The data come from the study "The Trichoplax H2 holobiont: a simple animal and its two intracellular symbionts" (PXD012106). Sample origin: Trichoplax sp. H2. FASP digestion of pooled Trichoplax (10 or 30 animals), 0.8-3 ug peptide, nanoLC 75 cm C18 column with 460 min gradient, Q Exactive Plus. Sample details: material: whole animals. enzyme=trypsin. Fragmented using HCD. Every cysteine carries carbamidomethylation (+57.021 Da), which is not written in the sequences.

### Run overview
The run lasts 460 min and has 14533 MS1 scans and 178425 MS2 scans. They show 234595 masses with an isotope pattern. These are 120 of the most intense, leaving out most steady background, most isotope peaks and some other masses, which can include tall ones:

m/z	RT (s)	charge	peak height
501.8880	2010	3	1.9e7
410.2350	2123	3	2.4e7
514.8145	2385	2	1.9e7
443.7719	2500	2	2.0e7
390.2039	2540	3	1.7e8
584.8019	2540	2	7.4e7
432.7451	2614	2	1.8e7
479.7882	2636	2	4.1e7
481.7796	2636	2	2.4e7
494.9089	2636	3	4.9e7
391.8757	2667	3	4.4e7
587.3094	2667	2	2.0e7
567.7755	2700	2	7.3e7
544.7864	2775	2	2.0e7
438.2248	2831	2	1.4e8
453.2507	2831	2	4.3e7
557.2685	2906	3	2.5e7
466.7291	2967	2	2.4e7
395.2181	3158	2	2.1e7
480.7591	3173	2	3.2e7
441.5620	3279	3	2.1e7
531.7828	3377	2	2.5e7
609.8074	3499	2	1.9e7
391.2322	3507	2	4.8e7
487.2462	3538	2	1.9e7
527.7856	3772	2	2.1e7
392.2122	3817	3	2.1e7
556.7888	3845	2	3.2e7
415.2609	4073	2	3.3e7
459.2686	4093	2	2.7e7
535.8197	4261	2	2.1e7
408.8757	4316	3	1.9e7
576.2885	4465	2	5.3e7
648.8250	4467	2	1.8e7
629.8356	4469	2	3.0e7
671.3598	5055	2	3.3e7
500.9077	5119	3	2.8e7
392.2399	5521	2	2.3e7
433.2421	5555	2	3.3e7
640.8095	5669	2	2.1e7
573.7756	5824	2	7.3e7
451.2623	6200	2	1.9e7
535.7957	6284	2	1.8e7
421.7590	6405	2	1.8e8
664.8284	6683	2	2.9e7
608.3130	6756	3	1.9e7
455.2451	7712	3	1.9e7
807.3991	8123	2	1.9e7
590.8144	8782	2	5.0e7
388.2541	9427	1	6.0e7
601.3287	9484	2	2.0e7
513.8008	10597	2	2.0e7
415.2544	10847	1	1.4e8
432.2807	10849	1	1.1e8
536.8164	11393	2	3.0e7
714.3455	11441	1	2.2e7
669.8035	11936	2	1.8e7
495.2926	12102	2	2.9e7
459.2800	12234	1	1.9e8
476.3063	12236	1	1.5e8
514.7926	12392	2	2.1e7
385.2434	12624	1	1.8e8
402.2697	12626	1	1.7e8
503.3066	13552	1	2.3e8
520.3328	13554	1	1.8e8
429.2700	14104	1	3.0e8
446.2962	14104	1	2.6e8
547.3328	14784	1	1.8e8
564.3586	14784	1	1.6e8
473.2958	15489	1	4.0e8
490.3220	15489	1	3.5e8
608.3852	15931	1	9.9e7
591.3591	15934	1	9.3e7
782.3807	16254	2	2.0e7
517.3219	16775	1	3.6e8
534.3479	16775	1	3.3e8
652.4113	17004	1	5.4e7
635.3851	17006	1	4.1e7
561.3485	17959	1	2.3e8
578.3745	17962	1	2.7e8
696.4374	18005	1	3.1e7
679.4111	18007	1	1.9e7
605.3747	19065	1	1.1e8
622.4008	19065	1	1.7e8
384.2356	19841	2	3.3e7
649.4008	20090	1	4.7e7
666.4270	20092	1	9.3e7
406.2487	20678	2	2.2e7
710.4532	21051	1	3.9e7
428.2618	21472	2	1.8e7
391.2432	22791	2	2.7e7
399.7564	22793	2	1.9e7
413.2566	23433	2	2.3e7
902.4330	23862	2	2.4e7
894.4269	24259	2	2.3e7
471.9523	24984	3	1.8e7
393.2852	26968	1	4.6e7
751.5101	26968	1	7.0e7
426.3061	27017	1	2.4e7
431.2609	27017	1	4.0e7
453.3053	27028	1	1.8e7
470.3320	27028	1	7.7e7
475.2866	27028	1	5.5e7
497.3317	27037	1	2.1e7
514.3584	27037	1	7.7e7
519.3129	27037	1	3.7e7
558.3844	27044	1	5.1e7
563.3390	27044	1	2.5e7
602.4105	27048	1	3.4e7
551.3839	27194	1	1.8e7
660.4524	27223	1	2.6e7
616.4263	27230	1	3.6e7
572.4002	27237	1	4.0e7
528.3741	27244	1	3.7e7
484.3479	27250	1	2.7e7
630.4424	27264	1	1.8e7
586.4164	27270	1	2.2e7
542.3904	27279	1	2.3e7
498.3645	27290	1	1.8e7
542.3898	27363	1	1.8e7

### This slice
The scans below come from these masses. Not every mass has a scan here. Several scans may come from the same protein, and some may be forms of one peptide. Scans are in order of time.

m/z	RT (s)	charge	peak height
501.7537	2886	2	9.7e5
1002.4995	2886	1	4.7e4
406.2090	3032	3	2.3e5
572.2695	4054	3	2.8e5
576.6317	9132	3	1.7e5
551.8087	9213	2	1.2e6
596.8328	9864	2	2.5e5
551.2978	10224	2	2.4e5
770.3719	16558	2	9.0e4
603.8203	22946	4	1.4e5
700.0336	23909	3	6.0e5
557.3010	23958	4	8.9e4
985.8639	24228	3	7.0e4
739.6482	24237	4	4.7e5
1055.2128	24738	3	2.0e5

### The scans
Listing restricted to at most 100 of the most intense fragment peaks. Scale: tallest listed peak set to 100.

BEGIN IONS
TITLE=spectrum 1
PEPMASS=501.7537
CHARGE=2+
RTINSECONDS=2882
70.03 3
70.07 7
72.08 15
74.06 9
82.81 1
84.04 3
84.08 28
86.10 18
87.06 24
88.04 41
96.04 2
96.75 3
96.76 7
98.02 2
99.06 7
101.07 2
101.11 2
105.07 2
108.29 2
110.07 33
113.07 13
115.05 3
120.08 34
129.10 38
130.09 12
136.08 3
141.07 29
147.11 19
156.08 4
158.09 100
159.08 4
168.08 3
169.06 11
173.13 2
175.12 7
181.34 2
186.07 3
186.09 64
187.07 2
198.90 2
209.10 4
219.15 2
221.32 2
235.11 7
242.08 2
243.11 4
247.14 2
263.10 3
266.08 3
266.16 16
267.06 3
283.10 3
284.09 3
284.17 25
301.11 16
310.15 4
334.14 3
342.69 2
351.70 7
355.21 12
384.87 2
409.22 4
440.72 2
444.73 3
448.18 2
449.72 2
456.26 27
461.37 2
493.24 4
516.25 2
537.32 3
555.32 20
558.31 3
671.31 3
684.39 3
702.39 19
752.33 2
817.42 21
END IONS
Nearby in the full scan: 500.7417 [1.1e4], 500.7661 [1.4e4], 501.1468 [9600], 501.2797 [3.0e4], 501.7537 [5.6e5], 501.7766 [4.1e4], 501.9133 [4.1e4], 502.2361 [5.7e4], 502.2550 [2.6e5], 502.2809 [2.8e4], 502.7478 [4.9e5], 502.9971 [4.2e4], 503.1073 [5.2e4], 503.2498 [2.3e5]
ID: NADFVTAHK (0.99)
Source protein: Prolyl 4-hydroxylase alpha subunit domain-containing protein (TRIADDRAFT_64015, B3RZJ9, Trichoplax adhaerens)
Ion assignments: 147.11: y(1), 284.17: y(2), 355.21: y(3), 456.26: y(4), 555.32: y(5), 702.39: y(6), 351.70: y(6)++, 817.42: y(7), 409.22: y(7)++, 444.73: y(8)++, 186.09: b(2), 301.11: b(3), 448.18: b(4), 129.10: y(1)-H2O, 130.09: y(1)-NH3, 266.16: y(2)-H2O, 537.32: y(5)-H2O, 342.69: y(6)-H2O++, 168.08: b(2)-H2O, 169.06: b(2)-NH3, 283.10: b(3)-H2O, 284.09: b(3)-NH3, 87.06: a(1), 158.09: a(2), 493.24: prec-NH3++, 159.08: internal-AD-CO, 187.07: internal-AD, 209.10: internal-AH, 219.15: internal-FV-CO, 235.11: internal-DF-CO, 247.14: internal-FV, 263.10: internal-DF, 310.15: internal-TAH, 334.14: internal-ADF, 72.08: Imm-V, 74.06: Imm-T, 84.08: Imm-K-NH3, 88.04: Imm-D, 101.11: Imm-K, 110.07: Imm-H, 120.08: Imm-F

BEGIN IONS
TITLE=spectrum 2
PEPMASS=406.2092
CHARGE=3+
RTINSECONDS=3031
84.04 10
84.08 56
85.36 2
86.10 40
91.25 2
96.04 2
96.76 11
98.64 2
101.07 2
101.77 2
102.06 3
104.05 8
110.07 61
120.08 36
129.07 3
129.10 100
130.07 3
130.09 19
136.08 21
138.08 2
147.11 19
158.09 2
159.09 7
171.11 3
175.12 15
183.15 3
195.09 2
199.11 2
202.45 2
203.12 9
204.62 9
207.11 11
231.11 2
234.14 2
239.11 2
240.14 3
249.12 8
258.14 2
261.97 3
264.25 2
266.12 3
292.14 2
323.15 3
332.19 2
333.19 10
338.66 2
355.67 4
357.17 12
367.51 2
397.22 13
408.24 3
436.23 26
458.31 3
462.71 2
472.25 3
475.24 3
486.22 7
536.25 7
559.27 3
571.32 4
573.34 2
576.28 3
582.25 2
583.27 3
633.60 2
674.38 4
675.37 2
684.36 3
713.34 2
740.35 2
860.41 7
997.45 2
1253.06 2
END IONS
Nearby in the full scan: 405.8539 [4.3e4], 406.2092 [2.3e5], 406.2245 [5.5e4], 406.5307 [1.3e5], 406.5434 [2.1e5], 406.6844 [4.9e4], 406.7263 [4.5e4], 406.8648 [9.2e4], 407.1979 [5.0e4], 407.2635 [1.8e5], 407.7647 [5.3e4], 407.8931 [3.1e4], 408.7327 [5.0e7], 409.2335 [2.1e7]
ID: VKEFHDQWK (0.98)
Source protein: Prolyl 4-hydroxylase alpha subunit domain-containing protein (TRIADDRAFT_64015, B3RZJ9, Trichoplax adhaerens)
Ion assignments: 147.11: y(1), 333.19: y(2), 576.28: y(4), 713.34: y(5), 357.17: y(5)++, 860.41: y(6), 559.27: y(8)++, 129.10: y(1)-H2O, 130.09: y(1)-NH3, 486.22: y(7)-H2O++, 84.04: Imm-E-H2O, 84.08: Imm-K-NH3, 101.07: Imm-Q, 102.06: Imm-E, 110.07: Imm-H, 120.08: Imm-F, 159.09: Imm-W

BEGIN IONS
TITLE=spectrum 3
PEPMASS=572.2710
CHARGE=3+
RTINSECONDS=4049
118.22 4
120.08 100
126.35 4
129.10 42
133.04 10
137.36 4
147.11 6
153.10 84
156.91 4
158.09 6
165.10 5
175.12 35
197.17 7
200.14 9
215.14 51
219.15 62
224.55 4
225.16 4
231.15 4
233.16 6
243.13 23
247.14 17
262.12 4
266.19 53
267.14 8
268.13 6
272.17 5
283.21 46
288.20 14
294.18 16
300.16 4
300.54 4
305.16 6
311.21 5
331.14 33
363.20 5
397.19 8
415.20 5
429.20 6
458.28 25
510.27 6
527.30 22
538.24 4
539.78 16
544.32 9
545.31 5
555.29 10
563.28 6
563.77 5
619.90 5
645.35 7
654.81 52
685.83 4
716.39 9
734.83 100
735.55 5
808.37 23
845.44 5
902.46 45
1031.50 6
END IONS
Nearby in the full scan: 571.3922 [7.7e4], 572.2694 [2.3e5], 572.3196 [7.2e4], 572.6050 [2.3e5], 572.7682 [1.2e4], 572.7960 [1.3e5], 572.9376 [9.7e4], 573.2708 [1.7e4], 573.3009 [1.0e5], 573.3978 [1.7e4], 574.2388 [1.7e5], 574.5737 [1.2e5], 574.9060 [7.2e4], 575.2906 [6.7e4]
ID: VFCTETRPYNQGSR (0.90)
Source protein: Methylthioribose-1-phosphate isomerase (TRIADDRAFT_19292, B3RLE6, Trichoplax adhaerens)
Ion assignments: 175.12: y(1), 539.78: y(9)++, 654.81: y(11)++, 734.83: y(12)++, 808.37: y(13)++, 247.14: b(2), 158.09: y(1)-NH3, 219.15: a(2), 120.08: Imm-F, 133.04: Imm-C(cam)
Likely interfering peptide: IEGEAAVEQAK [z=2] - 147.11: y(1), 243.13: b(2), 300.16: b(3), 429.20: b(4), 645.35: y(6), 716.39: y(7), 845.44: y(8), 902.46: y(9), 1031.50: y(10)

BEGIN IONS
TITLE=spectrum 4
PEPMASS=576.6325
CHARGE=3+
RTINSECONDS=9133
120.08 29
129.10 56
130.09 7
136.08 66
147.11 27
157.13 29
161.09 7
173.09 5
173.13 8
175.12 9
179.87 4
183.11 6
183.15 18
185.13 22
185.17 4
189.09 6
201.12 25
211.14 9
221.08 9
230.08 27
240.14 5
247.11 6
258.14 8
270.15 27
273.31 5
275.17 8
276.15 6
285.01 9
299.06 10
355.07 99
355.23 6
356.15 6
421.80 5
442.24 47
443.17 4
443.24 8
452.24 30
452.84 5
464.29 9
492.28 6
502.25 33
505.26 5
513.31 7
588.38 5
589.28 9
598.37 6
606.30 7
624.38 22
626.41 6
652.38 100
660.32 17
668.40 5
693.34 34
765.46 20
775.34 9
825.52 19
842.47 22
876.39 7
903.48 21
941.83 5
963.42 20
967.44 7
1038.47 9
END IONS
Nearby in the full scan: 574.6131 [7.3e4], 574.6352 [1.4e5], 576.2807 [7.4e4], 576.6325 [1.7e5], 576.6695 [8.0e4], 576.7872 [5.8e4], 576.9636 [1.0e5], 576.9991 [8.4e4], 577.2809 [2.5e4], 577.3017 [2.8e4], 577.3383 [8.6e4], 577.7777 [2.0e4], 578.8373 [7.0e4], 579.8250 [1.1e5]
ID: RGDIPLISTDASPEEK (0.99)
Source protein: Prolyl 4-hydroxylase alpha subunit domain-containing protein (TRIADDRAFT_64015, B3RZJ9, Trichoplax adhaerens)
Ion assignments: 147.11: y(1), 276.15: y(2), 502.25: y(4), 589.28: y(5), 660.32: y(6), 775.34: y(7), 876.39: y(8), 963.42: y(9), 442.24: b(4), 270.15: b(5)++, 652.38: b(6), 765.46: b(7), 129.10: y(1)-H2O, 130.09: y(1)-NH3, 258.14: y(2)-H2O, 624.38: a(6), 356.15: internal-PEE
Likely interfering peptide: IKVVLSGGAPLSTETQK [z=3] - 275.17: y(2), 505.26: y(4), 693.34: y(6), 825.52: b(9), 903.48: y(8)

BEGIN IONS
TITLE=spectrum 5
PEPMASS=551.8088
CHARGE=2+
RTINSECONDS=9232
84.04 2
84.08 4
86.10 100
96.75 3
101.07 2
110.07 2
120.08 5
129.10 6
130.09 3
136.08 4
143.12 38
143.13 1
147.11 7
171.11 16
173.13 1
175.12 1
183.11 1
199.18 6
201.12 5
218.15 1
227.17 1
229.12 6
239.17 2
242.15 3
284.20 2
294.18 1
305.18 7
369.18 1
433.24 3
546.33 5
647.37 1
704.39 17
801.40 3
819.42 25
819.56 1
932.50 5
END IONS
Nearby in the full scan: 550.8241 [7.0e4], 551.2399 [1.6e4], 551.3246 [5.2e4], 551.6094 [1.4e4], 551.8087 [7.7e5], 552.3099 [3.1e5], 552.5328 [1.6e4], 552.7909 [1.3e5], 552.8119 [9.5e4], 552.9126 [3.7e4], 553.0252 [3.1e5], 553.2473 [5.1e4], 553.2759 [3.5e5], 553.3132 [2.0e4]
ID: GLIDGTLQSAK (0.99)
Source protein: Prolyl 4-hydroxylase alpha subunit domain-containing protein (TRIADDRAFT_64015, B3RZJ9, Trichoplax adhaerens)
Ion assignments: 147.11: y(1), 218.15: y(2), 305.18: y(3), 433.24: y(4), 546.33: y(5), 647.37: y(6), 704.39: y(7), 819.42: y(8), 932.50: y(9), 171.11: b(2), 284.20: b(3), 129.10: y(1)-H2O, 130.09: y(1)-NH3, 201.12: y(2)-NH3, 801.40: y(8)-H2O, 143.12: a(2), 199.18: internal-LI-CO, 227.17: internal-LI, 229.12: internal-ID, 242.15: internal-LQ, 84.04: Imm-Q-NH3, 84.08: Imm-K-NH3, 86.10: Imm-L/I, 101.07: Imm-Q

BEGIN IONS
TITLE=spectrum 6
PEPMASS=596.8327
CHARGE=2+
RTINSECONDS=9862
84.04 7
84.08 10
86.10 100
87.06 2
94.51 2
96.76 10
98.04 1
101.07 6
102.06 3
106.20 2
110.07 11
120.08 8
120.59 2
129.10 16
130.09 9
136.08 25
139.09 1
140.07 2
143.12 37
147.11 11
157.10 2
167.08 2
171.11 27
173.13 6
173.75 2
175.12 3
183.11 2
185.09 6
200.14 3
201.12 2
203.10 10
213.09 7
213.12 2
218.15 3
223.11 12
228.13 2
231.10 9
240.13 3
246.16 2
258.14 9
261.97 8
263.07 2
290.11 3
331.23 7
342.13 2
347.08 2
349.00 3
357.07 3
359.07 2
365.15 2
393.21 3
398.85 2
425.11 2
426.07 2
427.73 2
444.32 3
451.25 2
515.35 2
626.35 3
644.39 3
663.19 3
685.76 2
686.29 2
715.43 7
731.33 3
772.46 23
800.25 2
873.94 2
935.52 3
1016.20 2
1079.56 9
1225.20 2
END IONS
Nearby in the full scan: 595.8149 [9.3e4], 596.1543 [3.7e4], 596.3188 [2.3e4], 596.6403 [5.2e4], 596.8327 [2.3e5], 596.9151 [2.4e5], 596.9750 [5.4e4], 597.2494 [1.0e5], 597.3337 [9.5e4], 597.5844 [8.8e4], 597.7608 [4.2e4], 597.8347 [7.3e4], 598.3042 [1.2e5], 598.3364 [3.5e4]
ID: IGSYGAEAILAK (0.99)
Source protein: Methylthioribose-1-phosphate isomerase (TRIADDRAFT_19292, B3RLE6, Trichoplax adhaerens)
Ion assignments: 147.11: y(1), 218.15: y(2), 331.23: y(3), 444.32: y(4), 515.35: y(5), 644.39: y(6), 715.43: y(7), 772.46: y(8), 935.52: y(9), 1079.56: y(11), 171.11: b(2), 258.14: b(3), 129.10: y(1)-H2O, 130.09: y(1)-NH3, 200.14: y(2)-H2O, 201.12: y(2)-NH3, 240.13: b(3)-H2O, 731.33: b(8)-H2O, 143.12: a(2), 365.15: internal-GSYG, 84.04: Imm-E-H2O, 84.08: Imm-K-NH3, 86.10: Imm-L/I, 102.06: Imm-E, 136.08: Imm-Y

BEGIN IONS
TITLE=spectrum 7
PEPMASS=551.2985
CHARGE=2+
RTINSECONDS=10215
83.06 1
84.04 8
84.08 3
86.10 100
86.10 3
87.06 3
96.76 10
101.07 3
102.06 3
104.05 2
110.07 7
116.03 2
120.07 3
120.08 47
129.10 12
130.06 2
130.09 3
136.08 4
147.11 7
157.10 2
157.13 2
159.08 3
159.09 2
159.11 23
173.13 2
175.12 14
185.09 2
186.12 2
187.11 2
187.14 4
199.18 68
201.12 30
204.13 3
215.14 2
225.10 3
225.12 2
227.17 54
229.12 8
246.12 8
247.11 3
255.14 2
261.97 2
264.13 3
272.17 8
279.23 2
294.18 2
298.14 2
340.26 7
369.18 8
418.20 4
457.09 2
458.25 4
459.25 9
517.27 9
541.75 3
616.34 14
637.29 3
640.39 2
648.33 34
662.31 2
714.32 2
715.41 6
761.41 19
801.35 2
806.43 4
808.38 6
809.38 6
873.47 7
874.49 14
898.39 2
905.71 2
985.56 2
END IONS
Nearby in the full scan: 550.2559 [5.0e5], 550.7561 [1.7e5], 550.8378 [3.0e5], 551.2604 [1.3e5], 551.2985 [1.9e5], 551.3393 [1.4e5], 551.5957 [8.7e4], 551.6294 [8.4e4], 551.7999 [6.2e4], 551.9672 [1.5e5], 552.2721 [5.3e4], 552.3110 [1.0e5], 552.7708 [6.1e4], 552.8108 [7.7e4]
ID: DISAVVVGADR (0.98)
Source protein: Methylthioribose-1-phosphate isomerase (TRIADDRAFT_19292, B3RLE6, Trichoplax adhaerens)
Ion assignments: 175.12: y(1), 418.20: y(4), 517.27: y(5), 616.34: y(6), 715.41: y(7), 873.47: y(9), 229.12: b(2), 298.14: b(3)-H2O, 369.18: b(4)-H2O, 201.12: a(2), 86.10: Imm-L/I
Likely interfering peptide: LLIIGNSSVGK [z=2] - 147.11: y(1), 204.13: y(2), 227.17: b(2), 340.26: b(3), 648.33: y(7), 761.41: y(8), 874.49: y(9)

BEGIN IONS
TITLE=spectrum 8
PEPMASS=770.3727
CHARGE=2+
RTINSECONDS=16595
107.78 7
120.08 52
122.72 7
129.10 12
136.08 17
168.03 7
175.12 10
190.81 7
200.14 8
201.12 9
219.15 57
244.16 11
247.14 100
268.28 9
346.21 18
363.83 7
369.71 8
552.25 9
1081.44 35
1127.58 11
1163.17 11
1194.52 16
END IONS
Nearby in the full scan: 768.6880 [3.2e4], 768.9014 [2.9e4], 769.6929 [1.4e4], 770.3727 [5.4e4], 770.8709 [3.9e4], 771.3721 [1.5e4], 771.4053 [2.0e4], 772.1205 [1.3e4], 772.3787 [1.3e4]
ID: no peptide assigned

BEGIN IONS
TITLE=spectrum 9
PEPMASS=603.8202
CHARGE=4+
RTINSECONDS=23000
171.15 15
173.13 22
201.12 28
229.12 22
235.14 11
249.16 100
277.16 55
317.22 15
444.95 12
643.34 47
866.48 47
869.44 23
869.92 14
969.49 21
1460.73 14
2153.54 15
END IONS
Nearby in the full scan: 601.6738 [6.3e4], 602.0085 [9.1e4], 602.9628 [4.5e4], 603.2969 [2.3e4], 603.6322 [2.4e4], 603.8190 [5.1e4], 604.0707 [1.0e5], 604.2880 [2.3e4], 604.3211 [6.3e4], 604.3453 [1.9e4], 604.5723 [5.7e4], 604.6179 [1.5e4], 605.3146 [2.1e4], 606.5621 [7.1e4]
ID: LYVVSLGQWEHTLKDPNDGIK (0.90)
Source protein: Prolyl 4-hydroxylase alpha subunit domain-containing protein (TRIADDRAFT_64015, B3RZJ9, Trichoplax adhaerens)
Ion assignments: 317.22: y(3), 643.34: y(6), 869.44: y(15)++, 969.49: y(17)++, 277.16: b(2), 249.16: a(2), 173.13: internal-SL-CO, 201.12: internal-SL

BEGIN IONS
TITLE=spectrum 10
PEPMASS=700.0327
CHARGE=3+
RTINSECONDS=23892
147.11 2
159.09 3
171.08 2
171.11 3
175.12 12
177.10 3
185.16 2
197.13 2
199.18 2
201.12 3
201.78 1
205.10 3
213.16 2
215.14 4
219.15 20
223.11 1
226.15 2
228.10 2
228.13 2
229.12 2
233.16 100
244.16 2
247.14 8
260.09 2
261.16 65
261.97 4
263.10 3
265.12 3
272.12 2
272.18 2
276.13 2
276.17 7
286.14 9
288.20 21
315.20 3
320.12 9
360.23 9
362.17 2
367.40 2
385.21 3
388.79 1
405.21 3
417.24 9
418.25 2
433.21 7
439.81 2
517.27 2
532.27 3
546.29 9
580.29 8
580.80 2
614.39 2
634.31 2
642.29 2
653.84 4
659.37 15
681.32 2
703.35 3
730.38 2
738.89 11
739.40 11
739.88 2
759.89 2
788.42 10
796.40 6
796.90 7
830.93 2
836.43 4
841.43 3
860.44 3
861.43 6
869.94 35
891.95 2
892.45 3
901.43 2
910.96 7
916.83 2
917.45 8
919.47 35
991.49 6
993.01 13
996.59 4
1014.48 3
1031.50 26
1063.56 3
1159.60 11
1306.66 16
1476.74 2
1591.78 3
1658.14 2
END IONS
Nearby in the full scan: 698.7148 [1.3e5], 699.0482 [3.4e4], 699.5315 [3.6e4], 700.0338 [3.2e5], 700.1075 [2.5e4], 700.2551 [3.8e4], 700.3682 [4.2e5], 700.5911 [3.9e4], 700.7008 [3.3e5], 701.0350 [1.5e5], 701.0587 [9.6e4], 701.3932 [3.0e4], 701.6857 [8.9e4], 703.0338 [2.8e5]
ID: IFVFDGLFKNEELEELR (0.99)
Source protein: Prolyl 4-hydroxylase alpha subunit domain-containing protein (TRIADDRAFT_64015, B3RZJ9, Trichoplax adhaerens)
Ion assignments: 175.12: y(1), 288.20: y(2), 417.24: y(3), 546.29: y(4), 659.37: y(5), 788.42: y(6), 917.45: y(7), 1031.50: y(8), 1159.60: y(9), 580.29: y(9)++, 1306.66: y(10), 653.84: y(10)++, 738.89: y(12)++, 1591.78: y(13), 796.40: y(13)++, 869.94: y(14)++, 919.47: y(15)++, 993.01: y(16)++, 261.16: b(2), 360.23: b(3), 841.43: b(14)++, 1014.48: y(8)-NH3, 730.38: y(12)-NH3++, 861.43: y(14)-NH3++, 910.96: y(15)-NH3++, 233.16: a(2), 171.11: internal-GL, 219.15: internal-FV-CO, 247.14: internal-FV, 263.10: internal-FD, 276.17: internal-FK, 286.14: internal-DGL, 320.12: internal-FDG, 362.17: internal-VFD, 433.21: internal-FDGL, 796.90: y(13)++ isotope

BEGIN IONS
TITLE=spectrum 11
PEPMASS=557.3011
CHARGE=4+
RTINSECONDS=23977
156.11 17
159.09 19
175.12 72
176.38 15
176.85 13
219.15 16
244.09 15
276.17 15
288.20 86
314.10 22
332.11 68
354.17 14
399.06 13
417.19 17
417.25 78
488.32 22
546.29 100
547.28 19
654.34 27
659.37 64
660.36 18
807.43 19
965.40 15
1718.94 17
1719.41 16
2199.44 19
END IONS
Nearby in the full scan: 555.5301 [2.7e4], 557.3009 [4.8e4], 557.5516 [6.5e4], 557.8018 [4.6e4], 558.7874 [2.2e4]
Relative to scan 10, the neutral mass is about 128.10 Da heavier. Shared peaks include scan 10's y(1), y(2), y(3), y(4) and y(5). Moved by the same mass: scan 10's b(3) to 488.32 (b(4) here).
ID: KIFVFDGLFKNEELEELR (0.90)
Source protein: Prolyl 4-hydroxylase alpha subunit domain-containing protein (TRIADDRAFT_64015, B3RZJ9, Trichoplax adhaerens)
Ion assignments: 175.12: y(1), 288.20: y(2), 417.25: y(3), 546.29: y(4), 659.37: y(5), 488.32: b(4), 244.09: internal-NE, 276.17: internal-FK

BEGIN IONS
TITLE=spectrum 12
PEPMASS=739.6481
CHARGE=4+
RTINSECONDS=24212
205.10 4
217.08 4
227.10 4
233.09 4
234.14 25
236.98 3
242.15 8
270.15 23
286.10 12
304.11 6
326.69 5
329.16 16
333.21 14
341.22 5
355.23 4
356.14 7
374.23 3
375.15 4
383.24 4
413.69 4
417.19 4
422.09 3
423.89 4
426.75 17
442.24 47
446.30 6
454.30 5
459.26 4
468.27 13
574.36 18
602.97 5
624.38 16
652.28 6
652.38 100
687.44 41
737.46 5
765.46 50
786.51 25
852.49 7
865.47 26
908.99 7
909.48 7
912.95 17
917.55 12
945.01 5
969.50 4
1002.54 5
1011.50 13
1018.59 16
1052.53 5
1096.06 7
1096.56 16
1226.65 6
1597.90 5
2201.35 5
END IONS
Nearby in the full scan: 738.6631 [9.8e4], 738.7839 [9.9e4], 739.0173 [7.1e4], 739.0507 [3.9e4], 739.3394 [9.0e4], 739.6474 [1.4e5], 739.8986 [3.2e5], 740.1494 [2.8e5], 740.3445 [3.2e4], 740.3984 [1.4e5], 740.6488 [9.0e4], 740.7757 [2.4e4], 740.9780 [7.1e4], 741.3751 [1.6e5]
Compared with scan 4, the neutral mass is about 1227.69 Da heavier. The peaks in common include scan 4's b(4), b(5)++, b(6) and b(7).
ID: RGDIPLISTDASPEEKDITMVIQLVSK (0.99)
Source protein: Prolyl 4-hydroxylase alpha subunit domain-containing protein (TRIADDRAFT_64015, B3RZJ9, Trichoplax adhaerens)
Ion assignments: 234.14: y(2), 333.21: y(3), 446.30: y(4), 574.36: y(5), 687.44: y(6), 786.51: y(7), 917.55: y(8), 1018.59: y(9), 865.47: y(15)++, 908.99: y(16)++, 1052.53: y(19)++, 1096.06: y(20)++, 329.16: b(3), 442.24: b(4), 270.15: b(5)++, 652.38: b(6), 326.69: b(6)++, 765.46: b(7), 383.24: b(7)++, 852.49: b(8), 426.75: b(8)++, 1226.65: b(12), 912.95: b(17)++, 969.50: b(18)++, 374.23: b(7)-H2O++, 468.27: b(9)-H2O++, 1011.50: b(19)-NH3++, 624.38: a(6), 205.10: internal-TM-CO, 217.08: internal-TD, 227.10: internal-PE, 233.09: internal-TM, 242.15: internal-IQ, 286.10: internal-STD-H2O, 304.11: internal-STD, 341.22: internal-VIQ, 355.23: internal-IQL, 356.14: internal-PEE, 375.15: internal-STDA, 454.30: internal-VIQL, 1096.56: y(20)++ isotope

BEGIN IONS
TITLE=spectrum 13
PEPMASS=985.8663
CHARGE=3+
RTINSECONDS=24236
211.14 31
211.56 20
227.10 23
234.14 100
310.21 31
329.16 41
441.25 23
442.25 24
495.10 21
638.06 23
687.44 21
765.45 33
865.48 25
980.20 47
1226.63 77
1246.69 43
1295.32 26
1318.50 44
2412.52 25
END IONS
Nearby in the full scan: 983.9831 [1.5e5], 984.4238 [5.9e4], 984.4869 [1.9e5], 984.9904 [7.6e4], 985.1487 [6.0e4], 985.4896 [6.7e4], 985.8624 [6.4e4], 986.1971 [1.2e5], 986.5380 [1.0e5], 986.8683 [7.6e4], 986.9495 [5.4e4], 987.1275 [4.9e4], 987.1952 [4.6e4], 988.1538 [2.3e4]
Same neutral mass as scan 12, at another charge and at about the same time. The peaks in common include that scan's b(3), b(4), b(7), b(12), y(2), y(6) and y(15)++.
ID: RGDIPLISTDASPEEKDITMVIQLVSK (0.90)
Source protein: Prolyl 4-hydroxylase alpha subunit domain-containing protein (TRIADDRAFT_64015, B3RZJ9, Trichoplax adhaerens)
Ion assignments: 234.14: y(2), 687.44: y(6), 1246.69: y(11), 865.48: y(15)++, 329.16: b(3), 442.25: b(4), 765.45: b(7), 1226.63: b(12), 980.20: prec-NH3+++, 211.14: internal-IP, 227.10: internal-PE

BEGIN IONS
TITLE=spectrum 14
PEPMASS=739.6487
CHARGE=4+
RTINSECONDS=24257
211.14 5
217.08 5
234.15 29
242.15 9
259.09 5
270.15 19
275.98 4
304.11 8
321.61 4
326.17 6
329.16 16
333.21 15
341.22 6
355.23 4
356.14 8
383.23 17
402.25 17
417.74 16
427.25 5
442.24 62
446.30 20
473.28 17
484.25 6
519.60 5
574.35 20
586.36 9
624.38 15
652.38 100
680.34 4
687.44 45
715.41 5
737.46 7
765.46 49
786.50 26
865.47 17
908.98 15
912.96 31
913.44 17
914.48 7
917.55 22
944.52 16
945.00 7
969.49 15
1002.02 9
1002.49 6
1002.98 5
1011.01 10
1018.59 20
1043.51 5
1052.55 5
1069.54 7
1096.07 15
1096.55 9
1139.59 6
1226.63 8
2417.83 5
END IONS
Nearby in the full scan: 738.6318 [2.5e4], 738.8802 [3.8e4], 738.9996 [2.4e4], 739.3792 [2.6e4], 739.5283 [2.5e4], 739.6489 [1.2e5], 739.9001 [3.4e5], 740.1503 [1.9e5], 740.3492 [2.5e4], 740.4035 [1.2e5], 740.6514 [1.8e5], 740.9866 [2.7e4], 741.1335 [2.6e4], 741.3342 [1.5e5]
Same precursor as scan 12. Shared peaks include scan 12's y(6), y(7), y(8), y(9), y(15)++, y(16)++, y(19)++ and y(20)++.
ID: RGDIPLISTDASPEEKDITMVIQLVSK (0.99)
Source protein: Prolyl 4-hydroxylase alpha subunit domain-containing protein (TRIADDRAFT_64015, B3RZJ9, Trichoplax adhaerens)
Ion assignments: 234.15: y(2), 333.21: y(3), 446.30: y(4), 574.35: y(5), 687.44: y(6), 786.50: y(7), 917.55: y(8), 1018.59: y(9), 865.47: y(15)++, 908.98: y(16)++, 944.52: y(17)++, 1002.02: y(18)++, 1052.55: y(19)++, 1096.07: y(20)++, 329.16: b(3), 442.24: b(4), 270.15: b(5)++, 652.38: b(6), 765.46: b(7), 383.23: b(7)++, 1139.59: b(11), 1226.63: b(12), 912.96: b(17)++, 969.49: b(18)++, 680.34: b(19)+++, 417.74: b(8)-H2O++, 1011.01: b(19)-H2O++, 624.38: a(6), 737.46: a(7), 211.14: internal-IP, 217.08: internal-TD, 242.15: internal-IQ, 259.09: internal-EE, 304.11: internal-STD, 326.17: internal-DIP, 341.22: internal-VIQ, 355.23: internal-IQL, 356.14: internal-PEE

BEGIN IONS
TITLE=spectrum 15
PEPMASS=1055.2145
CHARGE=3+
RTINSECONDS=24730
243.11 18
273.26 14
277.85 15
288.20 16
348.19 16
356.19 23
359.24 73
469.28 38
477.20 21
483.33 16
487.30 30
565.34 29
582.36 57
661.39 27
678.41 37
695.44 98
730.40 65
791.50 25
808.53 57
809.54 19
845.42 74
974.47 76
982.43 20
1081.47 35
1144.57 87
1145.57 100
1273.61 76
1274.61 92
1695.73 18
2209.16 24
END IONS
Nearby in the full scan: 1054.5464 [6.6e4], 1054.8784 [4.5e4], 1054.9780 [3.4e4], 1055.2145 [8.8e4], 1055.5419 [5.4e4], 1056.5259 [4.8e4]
ID: ILNQLLLPSEYVYENVEGIEDGWQAIR isolated at M+2 (0.90)
Source protein: Methylthioribose-1-phosphate isomerase (TRIADDRAFT_19292, B3RLE6, Trichoplax adhaerens)
Ion assignments: 288.20: y(2), 359.24: y(3), 487.30: y(4), 730.40: y(6), 845.42: y(7), 974.47: y(8), 1144.57: y(10), 1273.61: y(11), 469.28: b(4), 582.36: b(5), 695.44: b(6), 808.53: b(7), 565.34: b(5)-NH3, 678.41: b(6)-NH3, 791.50: b(7)-NH3, 243.11: internal-NQ, 356.19: internal-LNQ, 477.20: internal-PSEY, 1145.57: y(10) isotope, 1274.61: y(11) isotope

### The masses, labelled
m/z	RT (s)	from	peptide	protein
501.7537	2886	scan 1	NADFVTAHK	Prolyl 4-hydroxylase alpha subunit domain-containing protein (B3RZJ9)
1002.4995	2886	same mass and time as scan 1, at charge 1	NADFVTAHK	Prolyl 4-hydroxylase alpha subunit domain-containing protein (B3RZJ9)
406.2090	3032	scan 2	VKEFHDQWK	Prolyl 4-hydroxylase alpha subunit domain-containing protein (B3RZJ9)
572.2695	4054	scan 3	VFCTETRPYNQGSR	TRIADDRAFT_19292
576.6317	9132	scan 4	RGDIPLISTDASPEEK	Prolyl 4-hydroxylase alpha subunit domain-containing protein (B3RZJ9)
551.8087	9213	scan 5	GLIDGTLQSAK	Prolyl 4-hydroxylase alpha subunit domain-containing protein (B3RZJ9)
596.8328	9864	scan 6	IGSYGAEAILAK	TRIADDRAFT_19292
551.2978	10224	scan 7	DISAVVVGADR	TRIADDRAFT_19292
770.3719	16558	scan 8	unknown	-
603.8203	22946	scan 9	LYVVSLGQWEHTLKDPNDGIK	Prolyl 4-hydroxylase alpha subunit domain-containing protein (B3RZJ9)
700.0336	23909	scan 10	IFVFDGLFKNEELEELR	Prolyl 4-hydroxylase alpha subunit domain-containing protein (B3RZJ9)
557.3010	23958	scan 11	KIFVFDGLFKNEELEELR	Prolyl 4-hydroxylase alpha subunit domain-containing protein (B3RZJ9)
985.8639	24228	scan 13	RGDIPLISTDASPEEKDITMVIQLVSK	Prolyl 4-hydroxylase alpha subunit domain-containing protein (B3RZJ9)
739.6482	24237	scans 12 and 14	RGDIPLISTDASPEEKDITMVIQLVSK	Prolyl 4-hydroxylase alpha subunit domain-containing protein (B3RZJ9)
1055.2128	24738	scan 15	ILNQLLLPSEYVYENVEGIEDGWQAIR isolated at M+2	TRIADDRAFT_19292

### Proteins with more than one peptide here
- Scans 1, 2, 4, 5, 9, 10, 11, 12, 13 and 14: 8 peptides of Prolyl 4-hydroxylase alpha subunit domain-containing protein (TRIADDRAFT_64015, B3RZJ9, Trichoplax adhaerens). These scans cover residues 86-106, 162-188, 253-261, 272-280, 304-321 and 495-505 of its 650 residues.
- Scans 3, 6, 7 and 15: 4 peptides of Methylthioribose-1-phosphate isomerase (TRIADDRAFT_19292, B3RLE6, Trichoplax adhaerens). These scans cover residues 21-47, 148-159, 201-214 and 243-253 of its 360 residues.